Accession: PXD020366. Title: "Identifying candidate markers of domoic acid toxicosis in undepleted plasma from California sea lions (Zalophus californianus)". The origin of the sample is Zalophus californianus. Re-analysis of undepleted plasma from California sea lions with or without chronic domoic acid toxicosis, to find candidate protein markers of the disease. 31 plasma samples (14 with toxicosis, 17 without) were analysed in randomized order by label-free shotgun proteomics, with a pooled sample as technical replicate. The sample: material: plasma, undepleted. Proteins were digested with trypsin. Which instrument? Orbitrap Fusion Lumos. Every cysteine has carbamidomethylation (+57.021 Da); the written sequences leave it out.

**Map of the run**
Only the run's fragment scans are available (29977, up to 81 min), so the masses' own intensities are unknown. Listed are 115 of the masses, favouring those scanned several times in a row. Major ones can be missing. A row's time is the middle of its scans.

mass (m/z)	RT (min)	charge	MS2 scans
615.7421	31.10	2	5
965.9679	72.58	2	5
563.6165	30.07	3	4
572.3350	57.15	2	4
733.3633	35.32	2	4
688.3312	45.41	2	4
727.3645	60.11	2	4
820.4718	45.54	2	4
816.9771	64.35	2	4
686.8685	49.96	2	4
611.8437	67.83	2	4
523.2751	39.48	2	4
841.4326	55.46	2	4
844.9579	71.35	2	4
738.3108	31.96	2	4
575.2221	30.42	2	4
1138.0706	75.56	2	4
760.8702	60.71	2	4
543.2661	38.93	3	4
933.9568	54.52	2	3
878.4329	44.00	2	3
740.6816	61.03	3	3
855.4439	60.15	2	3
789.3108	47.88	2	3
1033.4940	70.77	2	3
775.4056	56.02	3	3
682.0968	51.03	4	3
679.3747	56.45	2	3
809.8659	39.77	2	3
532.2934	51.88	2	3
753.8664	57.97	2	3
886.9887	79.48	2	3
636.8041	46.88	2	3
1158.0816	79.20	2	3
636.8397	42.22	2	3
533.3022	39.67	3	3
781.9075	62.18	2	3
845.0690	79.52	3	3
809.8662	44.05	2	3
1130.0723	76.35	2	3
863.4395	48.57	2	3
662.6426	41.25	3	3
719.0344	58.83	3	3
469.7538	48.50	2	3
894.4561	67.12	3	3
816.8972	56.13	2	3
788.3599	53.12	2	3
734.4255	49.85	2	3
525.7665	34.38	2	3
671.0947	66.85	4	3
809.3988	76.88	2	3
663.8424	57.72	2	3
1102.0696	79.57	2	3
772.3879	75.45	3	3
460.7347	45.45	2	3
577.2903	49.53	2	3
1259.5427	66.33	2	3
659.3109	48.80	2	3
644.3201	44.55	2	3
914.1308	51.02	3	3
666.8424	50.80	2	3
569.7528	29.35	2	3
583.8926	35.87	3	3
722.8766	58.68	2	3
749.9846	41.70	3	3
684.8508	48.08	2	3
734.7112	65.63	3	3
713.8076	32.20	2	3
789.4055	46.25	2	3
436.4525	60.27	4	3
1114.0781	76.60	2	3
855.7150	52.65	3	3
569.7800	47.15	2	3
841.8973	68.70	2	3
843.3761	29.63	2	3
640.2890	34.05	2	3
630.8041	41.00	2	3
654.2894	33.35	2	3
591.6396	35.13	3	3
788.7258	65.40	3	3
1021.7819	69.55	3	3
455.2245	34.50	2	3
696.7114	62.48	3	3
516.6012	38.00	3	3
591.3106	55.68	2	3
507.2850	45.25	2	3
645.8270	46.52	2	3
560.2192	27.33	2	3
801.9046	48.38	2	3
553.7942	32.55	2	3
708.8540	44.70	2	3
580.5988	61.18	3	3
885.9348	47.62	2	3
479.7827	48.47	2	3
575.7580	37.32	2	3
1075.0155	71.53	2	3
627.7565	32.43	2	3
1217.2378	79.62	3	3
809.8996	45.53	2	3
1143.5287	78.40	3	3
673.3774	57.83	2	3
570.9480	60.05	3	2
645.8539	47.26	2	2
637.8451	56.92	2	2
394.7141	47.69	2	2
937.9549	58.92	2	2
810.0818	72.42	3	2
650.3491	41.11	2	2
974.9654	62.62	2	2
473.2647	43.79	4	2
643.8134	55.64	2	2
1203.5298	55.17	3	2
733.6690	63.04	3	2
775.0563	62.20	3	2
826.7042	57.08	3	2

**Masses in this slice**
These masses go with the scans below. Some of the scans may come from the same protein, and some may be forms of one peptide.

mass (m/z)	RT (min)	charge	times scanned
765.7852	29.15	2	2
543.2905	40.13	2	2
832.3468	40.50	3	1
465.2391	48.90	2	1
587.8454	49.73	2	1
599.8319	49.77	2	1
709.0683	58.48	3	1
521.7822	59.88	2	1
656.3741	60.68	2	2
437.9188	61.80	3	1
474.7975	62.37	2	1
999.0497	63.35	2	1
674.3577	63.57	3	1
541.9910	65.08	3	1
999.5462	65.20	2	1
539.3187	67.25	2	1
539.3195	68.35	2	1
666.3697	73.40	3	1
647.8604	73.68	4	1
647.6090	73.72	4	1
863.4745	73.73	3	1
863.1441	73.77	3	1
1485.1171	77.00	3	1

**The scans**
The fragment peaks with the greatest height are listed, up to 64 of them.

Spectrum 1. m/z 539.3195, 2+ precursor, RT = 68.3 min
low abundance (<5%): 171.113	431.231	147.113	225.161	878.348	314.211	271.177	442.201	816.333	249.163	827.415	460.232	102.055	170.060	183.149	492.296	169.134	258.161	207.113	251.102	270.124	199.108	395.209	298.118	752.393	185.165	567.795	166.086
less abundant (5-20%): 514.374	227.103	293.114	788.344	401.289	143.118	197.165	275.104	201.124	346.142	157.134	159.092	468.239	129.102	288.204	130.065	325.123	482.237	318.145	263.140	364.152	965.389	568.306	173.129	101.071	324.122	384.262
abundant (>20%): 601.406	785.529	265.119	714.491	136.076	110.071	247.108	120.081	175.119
Peaks accounted for: y1 +R (175.12), y2 +L (288.20), y3 +L (401.29), y4 +L (514.37), y5 +S (601.41), y6 +I (714.49), y7 +A (785.53), b2 +EY (293.11), b3 +A (364.15), y2-NH3 (271.18), y3-NH3 (384.26), b2-H2O (275.10), b3-H2O (346.14), a1 (102.06), a2 (265.12), IS-CO internal (173.13), IS internal (201.12), ISL internal (314.21), Imm-Y (136.08)
Best hit: EYAISLLLR - secure

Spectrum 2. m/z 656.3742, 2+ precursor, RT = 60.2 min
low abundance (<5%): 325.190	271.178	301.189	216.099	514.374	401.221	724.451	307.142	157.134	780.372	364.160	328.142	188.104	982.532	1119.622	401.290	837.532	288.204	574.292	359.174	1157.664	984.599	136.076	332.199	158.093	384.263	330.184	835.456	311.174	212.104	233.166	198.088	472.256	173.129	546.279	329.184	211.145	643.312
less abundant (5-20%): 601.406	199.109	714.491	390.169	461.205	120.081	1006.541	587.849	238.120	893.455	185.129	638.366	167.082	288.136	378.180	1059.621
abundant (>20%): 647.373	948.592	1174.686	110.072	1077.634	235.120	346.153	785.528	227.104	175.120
Against scan 1, the neutral mass is about 234.11 Da heavier. Recurring here: scan 1's y1, y2, y3, y4, y5, y6 and y7.
Peaks accounted for: y1 +R (175.12), y2 +L (288.20), y3 +L (401.29), y4 +L (514.37), y5 +S (601.41), y6 +I (714.49), y7 +A (785.53), y8 +Y (948.59), y9 +E (1077.63), y10 +P (1174.69), y10++ (587.85), b2 +HP (235.12), b3 +E (364.16), y1-NH3 (158.09), y2-NH3 (271.18), y3-NH3 (384.26), y9-H2O (1059.62), y10-NH3 (1157.66), b3-H2O (346.15), b7-H2O (780.37), b8-H2O (893.46), b9-H2O (1006.54), b10-H2O (1119.62), parent-H2O++ (647.37), AI-CO internal (157.13), AI internal (185.13), PE-CO internal (199.11), PE internal (227.10), PEY internal (390.17), PEYA internal (461.21), PEYAI internal (574.29), Imm-H (110.07), Imm-Y (136.08)
Best hit: HPEYAISLLLR - secure

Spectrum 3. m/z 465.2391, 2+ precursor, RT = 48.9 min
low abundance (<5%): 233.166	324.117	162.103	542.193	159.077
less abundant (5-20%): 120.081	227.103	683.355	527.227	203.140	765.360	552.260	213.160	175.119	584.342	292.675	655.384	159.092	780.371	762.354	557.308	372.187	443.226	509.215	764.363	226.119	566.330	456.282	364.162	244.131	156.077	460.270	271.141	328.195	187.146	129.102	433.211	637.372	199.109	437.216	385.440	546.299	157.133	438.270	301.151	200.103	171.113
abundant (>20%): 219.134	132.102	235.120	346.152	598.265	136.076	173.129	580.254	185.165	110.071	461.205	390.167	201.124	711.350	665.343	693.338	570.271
Against scan 2, this peptide measures about 382.27 Da lighter. The peaks in common include that scan's b2 and b3. Shifted by that mass: that scan's y4 to 132.10 (y1 here), y5 to 219.13 (y2 here).
Peaks accounted for: y1 +L (132.10), y2 +S (219.13), b2 +HP (235.12), b3 +E (364.16), b4 +Y (527.23), b5 +A (598.27), b6 +I (711.35), y2-H2O (201.12), b3-H2O (346.15), b4-H2O (509.22), b5-H2O (580.25), b6-H2O (693.34), b7-H2O (780.37), a5 (570.27), a6 (683.36), PE-CO internal (199.11), PE internal (227.10), PEY internal (390.17), PEYA internal (461.21), Imm-H (110.07), Imm-Y (136.08)
Best hit: HPEYAISL - secure

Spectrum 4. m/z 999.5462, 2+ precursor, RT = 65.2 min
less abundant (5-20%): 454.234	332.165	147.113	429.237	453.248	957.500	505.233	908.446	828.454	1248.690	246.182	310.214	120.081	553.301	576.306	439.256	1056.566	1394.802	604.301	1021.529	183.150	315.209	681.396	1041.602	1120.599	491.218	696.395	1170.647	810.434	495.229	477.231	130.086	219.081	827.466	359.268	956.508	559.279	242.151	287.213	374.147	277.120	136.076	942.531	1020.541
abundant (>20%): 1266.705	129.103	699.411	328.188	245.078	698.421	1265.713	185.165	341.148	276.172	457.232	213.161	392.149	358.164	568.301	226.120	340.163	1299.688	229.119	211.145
Peaks accounted for: y1 +K (147.11), y2 +V (246.18), y3 +L (359.27), y6 +PQN(+0.98) (699.41), y7 +E (828.45), y8 +E (957.50), y9 +V (1056.57), y11 +PL (1266.71), y12 +K (1394.80), b2 +VL (213.16), b3 +D (328.19), b4 +E (457.23), b5 +F (604.30), b8 +KPL (942.53), b9 +V (1041.60), b10 +E (1170.65), b11 +E (1299.69), y1-H2O (129.10), y1-NH3 (130.09), y7-H2O (810.43), y11-H2O (1248.69), a2 (185.17), a4 (429.24), a5 (576.31), PLV internal (310.21), PQN(+0.98) internal (341.15), LDE internal (358.16), DEF internal (392.15), PLVE internal (439.26), PQN(+0.98)L internal (454.23), LDEF internal (505.23), PQN(+0.98)LV internal (553.30), PLVEE internal (568.30), Imm-F (120.08)
Best hit: VLDEFKPLVEEPQN(+0.98)LVK - uncertain; VLDEFKPLVEEPQ(+0.98)NLVK - uncertain
These differ only in where the modification sits.

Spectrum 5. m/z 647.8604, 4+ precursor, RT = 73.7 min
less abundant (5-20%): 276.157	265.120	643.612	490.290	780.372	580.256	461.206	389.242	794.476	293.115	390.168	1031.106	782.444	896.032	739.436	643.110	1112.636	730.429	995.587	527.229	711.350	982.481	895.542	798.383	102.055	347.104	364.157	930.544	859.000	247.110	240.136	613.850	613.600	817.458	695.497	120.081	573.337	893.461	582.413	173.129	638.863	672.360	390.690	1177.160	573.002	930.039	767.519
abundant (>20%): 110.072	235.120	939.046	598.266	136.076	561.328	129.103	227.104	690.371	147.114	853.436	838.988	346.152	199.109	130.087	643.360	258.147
Peaks accounted for: y1 +K (147.11), y2 +E (276.16), y3 +L (389.24), y4 +T (490.29), y5 +A (561.33), y6 +E (690.37), y7 +Y (853.44), y8 +E (982.48), y13++ (782.44), y14++ +L (838.99), y16++ +SL (939.05), y17++ +I (995.59), y18++ +A (1031.11), y19++ +Y (1112.64), y20++ +E (1177.16), y21+++ +P (817.46), b2 +HP (235.12), b4 +EY (527.23), b5 +A (598.27), b6 +I (711.35), b7 +S (798.38), b13++ (739.44), y1-H2O (129.10), y1-NH3 (130.09), y2-H2O (258.15), y6-H2O (672.36), y16-H2O++ (930.04), b3-H2O (346.15), b5-H2O (580.26), b7-H2O (780.37), b7-H2O++ (390.69), b8-H2O (893.46), b11-NH3++ (638.86), b13-H2O++ (730.43), b14-H2O++ (794.48), b15-H2O++ (859.00), parent-H2O++++ (643.11), parent-NH3++++ (643.36), PE-CO internal (199.11), PE internal (227.10), EY-CO internal (265.12), EY internal (293.12), PEY internal (390.17), PEYA internal (461.21), Imm-E (102.06), Imm-H (110.07), Imm-Y (136.08), parent-NH3++++ isotope (643.61), y16-H2O++ isotope (930.54)
Best hit: HPEYAISLLLRLAKEYEATLEK at M+1 - secure

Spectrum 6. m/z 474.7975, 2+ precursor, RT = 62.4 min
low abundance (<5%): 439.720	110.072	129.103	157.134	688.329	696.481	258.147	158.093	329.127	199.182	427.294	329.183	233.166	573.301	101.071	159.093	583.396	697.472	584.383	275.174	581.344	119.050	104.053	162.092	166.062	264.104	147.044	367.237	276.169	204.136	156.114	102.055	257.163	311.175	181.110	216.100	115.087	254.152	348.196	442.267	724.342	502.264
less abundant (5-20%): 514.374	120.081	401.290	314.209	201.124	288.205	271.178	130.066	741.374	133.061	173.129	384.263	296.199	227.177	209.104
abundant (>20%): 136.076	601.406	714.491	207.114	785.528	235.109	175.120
Against scan 1, the neutral mass is about 129.04 Da lighter. Shared peaks include scan 1's y1, y2, y3, y4, y5, y6 and y7. Moved by the same mass: that scan's b3 to 235.11 (b2 here).
Peaks accounted for: y1 +R (175.12), y2 +L (288.21), y3 +L (401.29), y4 +L (514.37), y5 +S (601.41), y6 +I (714.49), y7 +A (785.53), b2 +YA (235.11), b3 +I (348.20), y1-NH3 (158.09), y2-NH3 (271.18), y3-NH3 (384.26), y5-H2O (583.40), y5-NH3 (584.38), y6-H2O (696.48), y6-NH3 (697.47), a2 (207.11), IS-CO internal (173.13), LL-CO internal (199.18), IS internal (201.12), LL internal (227.18), ISL-H2O internal (296.20), ISL internal (314.21), ISLL internal (427.29), Imm-Y (136.08)
Best hit: YAISLLLR - secure

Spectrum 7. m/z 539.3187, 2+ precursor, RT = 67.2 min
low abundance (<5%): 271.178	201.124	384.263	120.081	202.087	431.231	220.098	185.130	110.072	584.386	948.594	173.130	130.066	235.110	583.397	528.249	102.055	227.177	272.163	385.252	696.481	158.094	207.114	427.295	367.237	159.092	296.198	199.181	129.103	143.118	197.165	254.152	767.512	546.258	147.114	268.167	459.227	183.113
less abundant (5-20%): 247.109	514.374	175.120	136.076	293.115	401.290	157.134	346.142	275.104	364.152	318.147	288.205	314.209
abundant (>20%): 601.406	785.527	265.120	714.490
The same precursor as scan 1. Shared peaks include scan 1's b3, y1, y2, y3, y4, y5, y6 and y7.
Peaks accounted for: y1 +R (175.12), y2 +L (288.21), y3 +L (401.29), y4 +L (514.37), y5 +S (601.41), y6 +I (714.49), y7 +A (785.53), y8 +Y (948.59), b2 +EY (293.12), b3 +A (364.15), y1-NH3 (158.09), y2-NH3 (271.18), y3-NH3 (384.26), y5-H2O (583.40), y6-H2O (696.48), y7-H2O (767.51), b2-H2O (275.10), b3-H2O (346.14), b4-H2O (459.23), b5-H2O (546.26), a1 (102.06), a2 (265.12), AI-CO internal (157.13), IS-CO internal (173.13), IS-H2O internal (183.11), AI internal (185.13), LL-CO internal (199.18), IS internal (201.12), YA-CO internal (207.11), LL internal (227.18), YA internal (235.11), AIS-H2O internal (254.15), AIS internal (272.16), ISL-H2O internal (296.20), ISL internal (314.21), ISLL internal (427.30), Imm-Y (136.08)
Best hit: EYAISLLLR - secure

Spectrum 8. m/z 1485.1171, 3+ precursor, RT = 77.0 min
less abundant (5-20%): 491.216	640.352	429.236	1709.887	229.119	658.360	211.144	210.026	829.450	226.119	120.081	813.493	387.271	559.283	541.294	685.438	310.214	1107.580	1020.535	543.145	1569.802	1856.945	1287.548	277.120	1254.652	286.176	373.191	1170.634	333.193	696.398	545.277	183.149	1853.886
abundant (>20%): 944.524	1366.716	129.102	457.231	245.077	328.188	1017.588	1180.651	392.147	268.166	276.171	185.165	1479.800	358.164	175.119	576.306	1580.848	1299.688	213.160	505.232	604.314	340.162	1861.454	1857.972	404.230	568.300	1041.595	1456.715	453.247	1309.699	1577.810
Peaks accounted for: y1 +R (175.12), y3 +LV (387.27), y6 +NAL (685.44), y7 +Q (813.49), y9 +GF (1017.59), y10 +Y (1180.65), y11 +E (1309.70), y12 +G (1366.72), y13 +L (1479.80), y14 +T (1580.85), y15 +E (1709.89), y16 +F (1856.95), y27++ (1577.81), y32++ (1861.45), b2 +VL (213.16), b3 +D (328.19), b4 +E (457.23), b7 +FKP (829.45), b9 +LV (1041.60), b10 +E (1170.63), b11 +E (1299.69), a2 (185.17), a4 (429.24), PL-CO internal (183.15), PL internal (211.14), PQ internal (226.12), LD internal (229.12), DE internal (245.08), FK internal (276.17), EF internal (277.12), PLV internal (310.21), PQN internal (340.16), LDE internal (358.16), DEF internal (392.15), PQNL internal (453.25), LDEF internal (505.23), PLVEE internal (568.30), Imm-F (120.08)
Best hit: VLDEFKPLVEEPQNLVKTN(+0.98)CELFETLGEYGFQNALLVR - uncertain; VLDEFKPLVEEPQN(+0.98)LVKTNCELFETLGEYGFQNALLVR - outside chance; VLDEFKPLVEEPQ(+0.98)NLVKTNCELFETLGEYGFQNALLVR - outside chance

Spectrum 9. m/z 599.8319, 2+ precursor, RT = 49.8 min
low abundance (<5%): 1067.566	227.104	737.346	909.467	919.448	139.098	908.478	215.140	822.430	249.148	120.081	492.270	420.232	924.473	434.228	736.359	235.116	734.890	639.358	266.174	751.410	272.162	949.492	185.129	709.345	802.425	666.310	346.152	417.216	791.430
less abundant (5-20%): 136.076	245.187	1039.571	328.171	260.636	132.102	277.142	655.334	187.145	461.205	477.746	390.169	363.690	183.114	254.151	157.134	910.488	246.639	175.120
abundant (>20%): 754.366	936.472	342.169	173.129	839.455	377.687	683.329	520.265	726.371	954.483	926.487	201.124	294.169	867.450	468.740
Peaks accounted for: y1 +L (132.10), y2 +L (245.19), b2 +RH (294.17), b4 +PE (520.27), b5 +Y (683.33), b5++ (342.17), b6 +A (754.37), b6++ (377.69), b7 +I (867.45), b7++ (434.23), b8 +S (954.48), b8++ (477.75), b9 +L (1067.57), b2-NH3 (277.14), b6-H2O (736.36), b6-NH3 (737.35), b8-H2O (936.47), b8-H2O++ (468.74), a2 (266.17), a4 (492.27), a5 (655.33), a6 (726.37), a7 (839.46), a8 (926.49), a9 (1039.57), AI-CO internal (157.13), IS-CO internal (173.13), IS-H2O internal (183.11), AI internal (185.13), IS internal (201.12), PE internal (227.10), AIS-H2O internal (254.15), AIS internal (272.16), PEY internal (390.17), PEYA internal (461.21), Imm-Y (136.08)
Best hit: RHPEYAISLL - secure

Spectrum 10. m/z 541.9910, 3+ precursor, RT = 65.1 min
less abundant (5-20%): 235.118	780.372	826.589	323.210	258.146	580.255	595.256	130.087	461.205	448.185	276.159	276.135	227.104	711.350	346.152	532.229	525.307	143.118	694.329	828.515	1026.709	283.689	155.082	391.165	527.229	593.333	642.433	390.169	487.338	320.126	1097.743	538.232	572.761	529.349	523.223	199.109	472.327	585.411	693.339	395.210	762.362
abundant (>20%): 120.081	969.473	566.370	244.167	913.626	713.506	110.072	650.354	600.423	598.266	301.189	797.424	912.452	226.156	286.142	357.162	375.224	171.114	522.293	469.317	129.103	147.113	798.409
Relative to scan 2, the neutral mass is about 312.22 Da heavier. The peaks in common include that scan's b2. Shifted by that mass: that scan's y1 to 487.34 (y4 here), y2 to 600.42 (y5 here), y3 to 713.51 (y6 here), y4 to 826.59 (y7 here), y5 to 913.63 (y8 here).
Peaks accounted for: y1 +K (147.11), y4 +RLA (487.34), y5 +L (600.42), y6 +L (713.51), y7 +L (826.59), y8 +S (913.63), y9 +I (1026.71), y10 +A (1097.74), b2 +HP (235.12), b4 +EY (527.23), b5 +A (598.27), b6 +I (711.35), y1-H2O (129.10), y1-NH3 (130.09), b3-H2O (346.15), b5-H2O (580.26), b6-H2O (693.34), b7-H2O (780.37), PEY internal (390.17), PEYA internal (461.21), Imm-H (110.07)
Best hit: HPEYAISLLLRLAK - secure

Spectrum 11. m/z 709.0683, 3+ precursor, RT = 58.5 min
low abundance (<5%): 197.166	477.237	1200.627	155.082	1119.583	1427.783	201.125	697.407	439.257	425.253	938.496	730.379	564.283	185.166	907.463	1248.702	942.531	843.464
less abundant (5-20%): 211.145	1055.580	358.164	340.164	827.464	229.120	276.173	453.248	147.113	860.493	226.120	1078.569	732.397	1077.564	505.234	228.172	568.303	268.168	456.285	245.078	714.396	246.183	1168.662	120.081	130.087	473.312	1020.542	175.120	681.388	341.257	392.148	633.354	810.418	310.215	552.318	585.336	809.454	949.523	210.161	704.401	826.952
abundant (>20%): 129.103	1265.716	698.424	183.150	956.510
Peaks accounted for: y1 +K (147.11), y2 +V (246.18), y4 +NL (473.31), y6 +PQ (698.42), y7 +E (827.46), y8 +E (956.51), y9 +V (1055.58), y10 +L (1168.66), y11 +P (1265.72), y12++ +K (697.41), y16++ (949.52), y16+++ (633.35), b2 +KV (228.17), b3 +L (341.26), b4 +D (456.29), b6 +EF (732.40), b7 +K (860.49), b12 (1427.78), b12++ (714.40), b14++ +PQ (826.95), y1-H2O (129.10), y1-NH3 (130.09), y7-H2O (809.45), y8-H2O (938.50), y11-NH3 (1248.70), b2-H2O (210.16), b2-NH3 (211.15), b4-NH3 (439.26), b5-NH3 (568.30), b7-NH3 (843.46), a6 (704.40), LD-CO internal (201.13), PQ internal (226.12), LD internal (229.12), DE internal (245.08), FK internal (276.17), PLV internal (310.22), PQN internal (340.16), LDE internal (358.16), DEF internal (392.15), PQNL internal (453.25), LDEF internal (505.23), PQNLV internal (552.32), Imm-F (120.08)
Best hit: KVLDEFKPLVEEPQNLVK - secure

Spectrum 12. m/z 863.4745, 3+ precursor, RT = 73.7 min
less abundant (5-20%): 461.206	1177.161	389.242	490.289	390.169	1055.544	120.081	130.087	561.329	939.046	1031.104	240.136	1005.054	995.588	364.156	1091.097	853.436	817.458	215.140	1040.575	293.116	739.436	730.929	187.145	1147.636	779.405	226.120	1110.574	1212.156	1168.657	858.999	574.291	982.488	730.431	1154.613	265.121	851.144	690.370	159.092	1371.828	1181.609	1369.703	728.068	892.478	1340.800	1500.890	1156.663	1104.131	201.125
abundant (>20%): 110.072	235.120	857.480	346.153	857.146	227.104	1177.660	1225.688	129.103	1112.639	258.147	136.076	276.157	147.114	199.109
Peaks accounted for: y1 +K (147.11), y2 +E (276.16), y3 +L (389.24), y4 +T (490.29), y5 +A (561.33), y6 +E (690.37), y7 +Y (853.44), y9 +KE (1110.57), y10 +A (1181.61), y16++ (939.05), y17++ +I (995.59), y18++ +A (1031.10), y19++ +Y (1112.64), y20++ +E (1177.16), y21++ +P (1225.69), y21+++ (817.46), b2 +HP (235.12), b13++ (739.44), y1-H2O (129.10), y1-NH3 (130.09), y2-H2O (258.15), y19-NH3++ (1104.13), y20-NH3++ (1168.66), b3-H2O (346.15), b13-H2O++ (730.43), b15-H2O++ (859.00), b17-H2O++ (1005.05), b18-H2O++ (1040.58), b19-H2O++ (1091.10), b20-H2O++ (1147.64), b21-H2O++ (1212.16), parent-H2O+++ (857.15), parent-NH3+++ (857.48), TL-CO internal (187.15), PE-CO internal (199.11), IS internal (201.13), TL internal (215.14), PE internal (227.10), EY-CO internal (265.12), EY internal (293.12), PEY internal (390.17), PEYA internal (461.21), PEYAI internal (574.29), Imm-H (110.07), Imm-Y (136.08), b13-H2O++ isotope (730.93), y20++ isotope (1177.66)
Best hit: HPEYAISLLLRLAKEYEATLEK at M+1 - secure

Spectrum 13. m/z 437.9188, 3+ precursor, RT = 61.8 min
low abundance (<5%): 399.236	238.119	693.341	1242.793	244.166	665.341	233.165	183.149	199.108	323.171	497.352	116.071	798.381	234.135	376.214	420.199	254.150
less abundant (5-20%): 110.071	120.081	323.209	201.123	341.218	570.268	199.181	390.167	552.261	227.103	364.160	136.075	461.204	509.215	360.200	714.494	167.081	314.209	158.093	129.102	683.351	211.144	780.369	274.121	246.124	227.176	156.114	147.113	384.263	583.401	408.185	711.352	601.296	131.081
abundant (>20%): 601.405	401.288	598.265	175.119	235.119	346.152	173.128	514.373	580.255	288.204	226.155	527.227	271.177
The same neutral mass as scan 2, in a different charge state, but 2 min later. The peaks in common include that scan's b2, b3, y1, y2, y3, y4, y5 and y6.
Peaks accounted for: y1 +R (175.12), y2 +L (288.20), y3 +L (401.29), y4 +L (514.37), y5 +S (601.41), y6 +I (714.49), b2 +HP (235.12), b3 +E (364.16), b4 +Y (527.23), b5 +A (598.27), b6 +I (711.35), b7 +S (798.38), y1-NH3 (158.09), y2-NH3 (271.18), y3-NH3 (384.26), y5-H2O (583.40), b3-H2O (346.15), b4-H2O (509.22), b5-H2O (580.26), b6-H2O (693.34), b7-H2O (780.37), a5 (570.27), a6 (683.35), IS-CO internal (173.13), PE-CO internal (199.11), LL-CO internal (199.18), IS internal (201.12), PE internal (227.10), LL internal (227.18), ISL internal (314.21), PEY internal (390.17), PEYA internal (461.20), Imm-H (110.07), Imm-Y (136.08)
Best hit: HPEYAISLLLR - secure

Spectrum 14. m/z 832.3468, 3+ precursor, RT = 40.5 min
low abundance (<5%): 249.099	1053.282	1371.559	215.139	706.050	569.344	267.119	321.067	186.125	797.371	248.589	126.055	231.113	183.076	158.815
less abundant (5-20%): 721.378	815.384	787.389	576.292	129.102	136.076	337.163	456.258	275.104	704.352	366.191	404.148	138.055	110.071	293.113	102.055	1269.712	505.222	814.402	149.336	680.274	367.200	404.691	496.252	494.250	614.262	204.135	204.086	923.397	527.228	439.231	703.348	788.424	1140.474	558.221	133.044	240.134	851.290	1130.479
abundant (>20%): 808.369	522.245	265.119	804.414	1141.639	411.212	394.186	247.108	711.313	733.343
Peaks accounted for: y2 +GK (204.14), y3 +Y (367.20), y4 +C (527.23), y5 +S (614.26), y6 +P (711.31), y7 +P (808.37), y7++ (404.69), y8 +D (923.40), b2 +EY (293.11), y1-H2O (129.10), y2-H2O (186.13), b2-H2O (275.10), b3-H2O (404.15), a1 (102.06), a2 (265.12), Imm-C(cam) (133.04), Imm-Y (136.08)
Best hit: EYEATLEKCCATDDPPSCYGK at M+1 - probable

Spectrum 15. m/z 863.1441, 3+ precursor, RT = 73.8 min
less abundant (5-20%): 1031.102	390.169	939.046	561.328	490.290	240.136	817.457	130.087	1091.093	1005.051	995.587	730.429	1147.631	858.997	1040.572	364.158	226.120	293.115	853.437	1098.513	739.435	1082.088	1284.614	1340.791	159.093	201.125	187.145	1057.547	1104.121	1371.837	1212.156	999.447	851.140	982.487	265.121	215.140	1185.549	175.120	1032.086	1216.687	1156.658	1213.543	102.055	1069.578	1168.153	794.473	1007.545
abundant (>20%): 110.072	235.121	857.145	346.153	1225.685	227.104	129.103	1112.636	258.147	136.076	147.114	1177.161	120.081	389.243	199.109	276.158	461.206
Compared with scan 2, this peptide measures about 1275.68 Da heavier. Shared peaks include that scan's b2 and b3. Shifted by that mass, divided by the ion's charge: that scan's y10++ to 1225.69 (y21++ here).
Peaks accounted for: y1 +K (147.11), y2 +E (276.16), y3 +L (389.24), y4 +T (490.29), y5 +A (561.33), y7 +YE (853.44), y8 +E (982.49), y16++ (939.05), y17++ +I (995.59), y18++ +A (1031.10), y19++ +Y (1112.64), y20++ +E (1177.16), y21++ +P (1225.69), y21+++ (817.46), b2 +HP (235.12), b3 +E (364.16), b13++ (739.44), y1-H2O (129.10), y1-NH3 (130.09), y2-H2O (258.15), y19-NH3++ (1104.12), y20-H2O++ (1168.15), y21-H2O++ (1216.69), b3-H2O (346.15), b13-H2O++ (730.43), b14-H2O++ (794.47), b15-H2O++ (859.00), b17-H2O++ (1005.05), b18-H2O++ (1040.57), b19-H2O++ (1091.09), b20-H2O++ (1147.63), b21-H2O++ (1212.16), parent-H2O+++ (857.15), TL-CO internal (187.15), PE-CO internal (199.11), IS internal (201.13), TL internal (215.14), PE internal (227.10), EY-CO internal (265.12), EY internal (293.12), PEY internal (390.17), PEYA internal (461.21), Imm-E (102.06), Imm-H (110.07), Imm-Y (136.08)
Best hit: HPEYAISLLLRLAKEYEATLEK - secure

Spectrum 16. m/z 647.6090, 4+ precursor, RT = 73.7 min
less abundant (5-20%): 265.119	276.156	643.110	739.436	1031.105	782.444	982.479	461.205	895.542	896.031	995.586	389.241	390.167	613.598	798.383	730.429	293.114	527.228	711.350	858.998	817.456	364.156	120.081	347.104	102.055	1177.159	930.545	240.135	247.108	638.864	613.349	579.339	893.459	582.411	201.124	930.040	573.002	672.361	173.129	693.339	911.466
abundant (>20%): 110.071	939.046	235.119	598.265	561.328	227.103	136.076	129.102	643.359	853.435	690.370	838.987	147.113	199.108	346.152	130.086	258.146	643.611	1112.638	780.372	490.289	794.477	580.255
Same neutral mass as scan 15, in a different charge state and at about the same time. The peaks in common include scan 15's y7, y8, y16++, y17++, y18++, y19++, y20++ and y21+++.
Peaks accounted for: y1 +K (147.11), y2 +E (276.16), y3 +L (389.24), y4 +T (490.29), y5 +A (561.33), y6 +E (690.37), y7 +Y (853.44), y8 +E (982.48), y13++ (782.44), y14++ +L (838.99), y16++ +SL (939.05), y17++ +I (995.59), y18++ +A (1031.11), y19++ +Y (1112.64), y20++ +E (1177.16), y21+++ +P (817.46), y21++++ (613.35), b2 +HP (235.12), b4 +EY (527.23), b5 +A (598.27), b6 +I (711.35), b7 +S (798.38), b8 +L (911.47), b13++ (739.44), y1-H2O (129.10), y1-NH3 (130.09), y2-H2O (258.15), y6-H2O (672.36), y16-H2O++ (930.04), b3-H2O (346.15), b5-H2O (580.26), b6-H2O (693.34), b7-H2O (780.37), b8-H2O (893.46), b11-NH3++ (638.86), b13-H2O++ (730.43), b14-H2O++ (794.48), b15-H2O++ (859.00), parent-H2O++++ (643.11), parent-NH3++++ (643.36), IS-CO internal (173.13), PE-CO internal (199.11), IS internal (201.12), PE internal (227.10), EY-CO internal (265.12), EY internal (293.11), PEY internal (390.17), PEYA internal (461.21), Imm-E (102.06), Imm-H (110.07), Imm-Y (136.08), y21++++ isotope (613.60), parent-NH3++++ isotope (643.61), y16-H2O++ isotope (930.55)
Best hit: HPEYAISLLLRLAKEYEATLEK - secure

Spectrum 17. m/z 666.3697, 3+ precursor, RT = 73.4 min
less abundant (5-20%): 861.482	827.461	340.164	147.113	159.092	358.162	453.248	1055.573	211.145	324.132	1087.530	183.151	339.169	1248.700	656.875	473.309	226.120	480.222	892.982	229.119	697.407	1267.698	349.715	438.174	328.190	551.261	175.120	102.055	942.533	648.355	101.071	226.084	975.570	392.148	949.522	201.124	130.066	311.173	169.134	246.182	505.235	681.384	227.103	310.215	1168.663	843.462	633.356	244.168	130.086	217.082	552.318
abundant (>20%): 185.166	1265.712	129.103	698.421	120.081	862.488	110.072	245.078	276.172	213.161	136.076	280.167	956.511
Compared with scan 11, the neutral mass is about 128.10 Da lighter. Recurring here: that scan's y6, y7, y8, y9, y10, y11, y12++ and y16++. Shifted by that mass: that scan's b3 to 213.16 (b2 here), b4 to 328.19 (b3 here).
Peaks accounted for: y1 +K (147.11), y2 +V (246.18), y4 +NL (473.31), y6 +PQ (698.42), y6++ (349.72), y7 +E (827.46), y8 +E (956.51), y9 +V (1055.57), y10 +L (1168.66), y11 +P (1265.71), y11++ (633.36), y12++ +K (697.41), y15++ +DEF (892.98), y16++ +L (949.52), b2 +VL (213.16), b3 +D (328.19), b8 (942.53), y1-H2O (129.10), y1-NH3 (130.09), y11-NH3 (1248.70), a2 (185.17), PL-CO internal (183.15), LD-CO internal (201.12), PL internal (211.15), DE-CO internal (217.08), PQ internal (226.12), EP internal (227.10), LD internal (229.12), DE internal (245.08), FK internal (276.17), PLV internal (310.22), PQN internal (340.16), LDE internal (358.16), DEF internal (392.15), PQNL internal (453.25), LDEF internal (505.24), PQNLV internal (552.32), Imm-Q (101.07), Imm-E (102.06), Imm-F (120.08)
Best hit: VLDEFKPLVEEPQNLVK - secure

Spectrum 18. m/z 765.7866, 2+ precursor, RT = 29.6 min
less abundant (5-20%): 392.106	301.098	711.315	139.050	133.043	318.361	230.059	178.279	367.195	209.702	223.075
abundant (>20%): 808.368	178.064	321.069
Peaks accounted for: y3 +YGK (367.20), y6 +PSC (711.32), y7 +P (808.37), b2 +CC (321.07), b3 +A (392.11), a1 (133.04)
Best hit: CCATDDPPSCYGK - probable

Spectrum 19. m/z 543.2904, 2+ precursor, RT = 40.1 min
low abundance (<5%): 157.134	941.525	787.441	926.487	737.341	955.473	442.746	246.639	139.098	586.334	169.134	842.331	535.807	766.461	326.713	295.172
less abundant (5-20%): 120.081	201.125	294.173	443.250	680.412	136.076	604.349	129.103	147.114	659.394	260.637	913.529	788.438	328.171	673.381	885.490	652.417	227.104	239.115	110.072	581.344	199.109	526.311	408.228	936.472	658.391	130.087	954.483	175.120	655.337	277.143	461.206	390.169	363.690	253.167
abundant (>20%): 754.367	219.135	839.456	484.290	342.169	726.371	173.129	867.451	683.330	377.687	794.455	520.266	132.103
Against scan 9, the neutral mass is about 113.08 Da lighter. Shared peaks include scan 9's b4, b5, b5++, b6, b6++, b7, b8 and y1.
Peaks accounted for: y1 +L (132.10), y2 +S (219.14), b4 (520.27), b4++ (260.64), b5 +Y (683.33), b5++ (342.17), b6 +A (754.37), b6++ (377.69), b7 +I (867.45), b8 +S (954.48), y2-H2O (201.13), b2-NH3 (277.14), b6-NH3 (737.34), b8-H2O (936.47), a5 (655.34), a6 (726.37), a7 (839.46), a8 (926.49), PE-CO internal (199.11), PE internal (227.10), PEY internal (390.17), PEYA internal (461.21), Imm-H (110.07), Imm-Y (136.08)
Best hit: RHPEYAISL - secure

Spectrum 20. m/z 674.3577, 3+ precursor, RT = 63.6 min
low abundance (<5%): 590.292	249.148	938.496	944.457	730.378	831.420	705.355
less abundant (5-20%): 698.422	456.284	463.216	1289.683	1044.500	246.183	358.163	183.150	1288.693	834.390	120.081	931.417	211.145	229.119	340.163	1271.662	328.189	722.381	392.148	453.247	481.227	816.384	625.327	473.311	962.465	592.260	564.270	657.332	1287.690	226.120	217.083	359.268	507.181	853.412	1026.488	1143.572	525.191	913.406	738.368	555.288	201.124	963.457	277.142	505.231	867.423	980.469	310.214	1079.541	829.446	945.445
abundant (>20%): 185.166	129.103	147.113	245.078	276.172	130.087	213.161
Against scan 17, the neutral mass is about 23.96 Da heavier. Shared peaks include that scan's b2, b3, y1, y2, y4 and y6. Shifted by that mass: that scan's y8 to 980.47, y9 to 1079.54, y11 to 1289.68.
Peaks accounted for: y1 +K (147.11), y2 +V (246.18), y3 +L (359.27), y4 +N (473.31), y6 +PQ (698.42), y8 +EE(+23.96) (980.47), y9 +V (1079.54), y11 +PL (1289.68), b2 +VL (213.16), b3 +D (328.19), b7 (829.45), y1-H2O (129.10), y1-NH3 (130.09), y4-NH3 (456.28), y8-H2O (962.47), y11-H2O (1271.66), a2 (185.17), PL-CO internal (183.15), LD-CO internal (201.12), PL internal (211.15), DE-CO internal (217.08), PQ internal (226.12), LD internal (229.12), DE internal (245.08), FK internal (276.17), PLV internal (310.21), PQN internal (340.16), LDE internal (358.16), DEF internal (392.15), PQNL internal (453.25), LDEF internal (505.23), PLVEE(+23.96) internal (592.26), Imm-F (120.08)
Best hit: VLDEFKPLVEEPQNLVK with an aluminium ion in place of three protons (+23.958 Da); the site is not settled - probable

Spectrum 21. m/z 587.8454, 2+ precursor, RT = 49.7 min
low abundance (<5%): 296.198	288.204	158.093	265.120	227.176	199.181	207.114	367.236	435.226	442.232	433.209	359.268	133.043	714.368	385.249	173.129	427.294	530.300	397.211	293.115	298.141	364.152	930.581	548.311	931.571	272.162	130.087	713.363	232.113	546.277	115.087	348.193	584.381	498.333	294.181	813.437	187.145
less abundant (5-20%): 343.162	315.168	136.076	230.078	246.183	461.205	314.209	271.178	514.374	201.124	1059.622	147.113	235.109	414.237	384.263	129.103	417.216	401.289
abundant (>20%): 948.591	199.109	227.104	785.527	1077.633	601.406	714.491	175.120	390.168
Against scan 1, this peptide measures about 97.05 Da heavier. Recurring here: scan 1's y1, y2, y3, y4, y5, y6 and y7. Shifted by that mass: scan 1's b2 to 390.17 (b3 here), b3 to 461.21 (b4 here).
Peaks accounted for: y1 +R (175.12), y2 +L (288.20), y3 +L (401.29), y4 +L (514.37), y5 +S (601.41), y6 +I (714.49), y7 +A (785.53), y8 +Y (948.59), y9 +E (1077.63), b2 +PE (227.10), b3 +Y (390.17), b4 +A (461.21), y1-NH3 (158.09), y2-NH3 (271.18), y3-NH3 (384.26), y5-NH3 (584.38), y8-H2O (930.58), y8-NH3 (931.57), y9-H2O (1059.62), a2 (199.11), a4 (433.21), IS-CO internal (173.13), LL-CO internal (199.18), IS internal (201.12), YA-CO internal (207.11), LL internal (227.18), YA internal (235.11), EY-CO internal (265.12), AIS internal (272.16), EY internal (293.12), ISL-H2O internal (296.20), ISL internal (314.21), YAI internal (348.19), EYA internal (364.15), AISL internal (385.25), ISLL internal (427.29), YAIS internal (435.23), Imm-Y (136.08)
Best hit: PEYAISLLLR - secure

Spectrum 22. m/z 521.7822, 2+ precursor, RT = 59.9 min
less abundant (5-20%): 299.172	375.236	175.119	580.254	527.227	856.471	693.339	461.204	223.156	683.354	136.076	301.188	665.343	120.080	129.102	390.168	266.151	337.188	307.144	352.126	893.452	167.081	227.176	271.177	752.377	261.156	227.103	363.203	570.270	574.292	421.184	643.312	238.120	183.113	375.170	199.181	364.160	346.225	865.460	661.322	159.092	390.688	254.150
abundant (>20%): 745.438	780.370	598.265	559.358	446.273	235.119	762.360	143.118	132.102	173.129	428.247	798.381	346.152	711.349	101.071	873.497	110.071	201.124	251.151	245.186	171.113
Against scan 3, this peptide measures about 113.09 Da heavier. The peaks in common include scan 3's b2, b3, b4, b5, b6 and y1.
Peaks accounted for: y1 +L (132.10), y2 +L (245.19), b2 +HP (235.12), b3 +E (364.16), b4 +Y (527.23), b5 +A (598.27), b6 +I (711.35), b7 +S (798.38), y2-H2O (227.18), b3-H2O (346.15), b5-H2O (580.25), b6-H2O (693.34), b7-H2O (780.37), b7-H2O++ (390.69), b8-H2O (893.45), a5 (570.27), a6 (683.35), PEY internal (390.17), PEYA internal (461.20), PEYAI internal (574.29), PEYAIS internal (661.32), Imm-H (110.07), Imm-Y (136.08)
Best hit: HPEYAISLL - secure

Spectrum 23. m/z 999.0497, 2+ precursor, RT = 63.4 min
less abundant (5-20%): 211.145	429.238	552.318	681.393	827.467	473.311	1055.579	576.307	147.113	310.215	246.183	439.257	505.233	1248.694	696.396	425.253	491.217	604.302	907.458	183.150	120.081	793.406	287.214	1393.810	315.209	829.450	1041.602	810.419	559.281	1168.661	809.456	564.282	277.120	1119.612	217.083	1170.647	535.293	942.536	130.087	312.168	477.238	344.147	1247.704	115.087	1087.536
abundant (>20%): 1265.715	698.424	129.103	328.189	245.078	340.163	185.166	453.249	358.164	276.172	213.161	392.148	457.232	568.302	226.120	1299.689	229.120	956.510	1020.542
Same neutral mass as scan 17, in a different charge state, but 10 min earlier. Shared peaks include scan 17's y2, y4, y6, y7, y8, y9, y10 and y11.
Peaks accounted for: y1 +K (147.11), y2 +V (246.18), y4 +NL (473.31), y6 +PQ (698.42), y7 +E (827.47), y8 +E (956.51), y9 +V (1055.58), y10 +L (1168.66), y11 +P (1265.72), y12 +K (1393.81), b2 +VL (213.16), b3 +D (328.19), b4 +E (457.23), b5 +F (604.30), b7 +KP (829.45), b8 +L (942.54), b9 +V (1041.60), b10 +E (1170.65), b11 +E (1299.69), y1-H2O (129.10), y1-NH3 (130.09), y6-NH3 (681.39), y7-H2O (809.46), y11-H2O (1247.70), y11-NH3 (1248.69), a2 (185.17), a4 (429.24), a5 (576.31), PL-CO internal (183.15), PL internal (211.15), DE-CO internal (217.08), PQ internal (226.12), LD internal (229.12), DE internal (245.08), FK internal (276.17), EF internal (277.12), PLV internal (310.22), PQN internal (340.16), LDE internal (358.16), DEF internal (392.15), PLVE internal (439.26), PQNL internal (453.25), LDEF internal (505.23), PQNLV internal (552.32), PLVEE internal (568.30), Imm-F (120.08)
Best hit: VLDEFKPLVEEPQNLVK - secure

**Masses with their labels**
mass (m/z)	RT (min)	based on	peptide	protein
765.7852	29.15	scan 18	CCATDDPPSCYGK	ALB
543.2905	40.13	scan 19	RHPEYAISL	ALB
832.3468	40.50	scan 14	EYEATLEKCCATDDPPSCYGK at M+1	ALB
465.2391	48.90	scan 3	HPEYAISL	ALB
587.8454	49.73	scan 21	PEYAISLLLR	ALB
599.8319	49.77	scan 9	RHPEYAISLL	ALB
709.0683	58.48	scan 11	KVLDEFKPLVEEPQNLVK	ALB
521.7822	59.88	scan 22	HPEYAISLL	ALB
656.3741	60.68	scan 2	HPEYAISLLLR	ALB
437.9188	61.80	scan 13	HPEYAISLLLR	ALB
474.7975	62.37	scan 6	YAISLLLR	ALB
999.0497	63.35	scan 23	VLDEFKPLVEEPQNLVK	ALB
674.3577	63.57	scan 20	VLDEFKPLVEEPQNLVK plus an aluminium ion in place of three protons (+23.958 Da), site not determined	ALB
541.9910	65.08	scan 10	HPEYAISLLLRLAK	ALB
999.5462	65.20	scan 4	VLDEFKPLVEEPQN(+0.98)LVK (site uncertain)	ALB
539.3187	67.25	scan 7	EYAISLLLR	ALB
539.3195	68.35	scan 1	EYAISLLLR	ALB
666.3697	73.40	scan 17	VLDEFKPLVEEPQNLVK	ALB
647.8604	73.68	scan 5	HPEYAISLLLRLAKEYEATLEK at M+1	ALB
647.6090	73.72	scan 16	HPEYAISLLLRLAKEYEATLEK	ALB
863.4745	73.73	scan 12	HPEYAISLLLRLAKEYEATLEK at M+1	ALB
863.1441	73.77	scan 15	HPEYAISLLLRLAKEYEATLEK	ALB
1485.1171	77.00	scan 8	VLDEFKPLVEEPQNLVKTN(+0.98)CELFETLGEYGFQNALLVR (uncertain)	ALB

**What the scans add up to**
- Scans 1, 2, 3, 4, 5, 6, 7, 8, 9, 10, 11, 12, 13, 14, 15, 16, 17, 18, 19, 20, 21, 22 and 23: 15 peptides of Albumin (ALB, A0A6J2DJK1). These scans cover residues 361-434 of its 608 residues.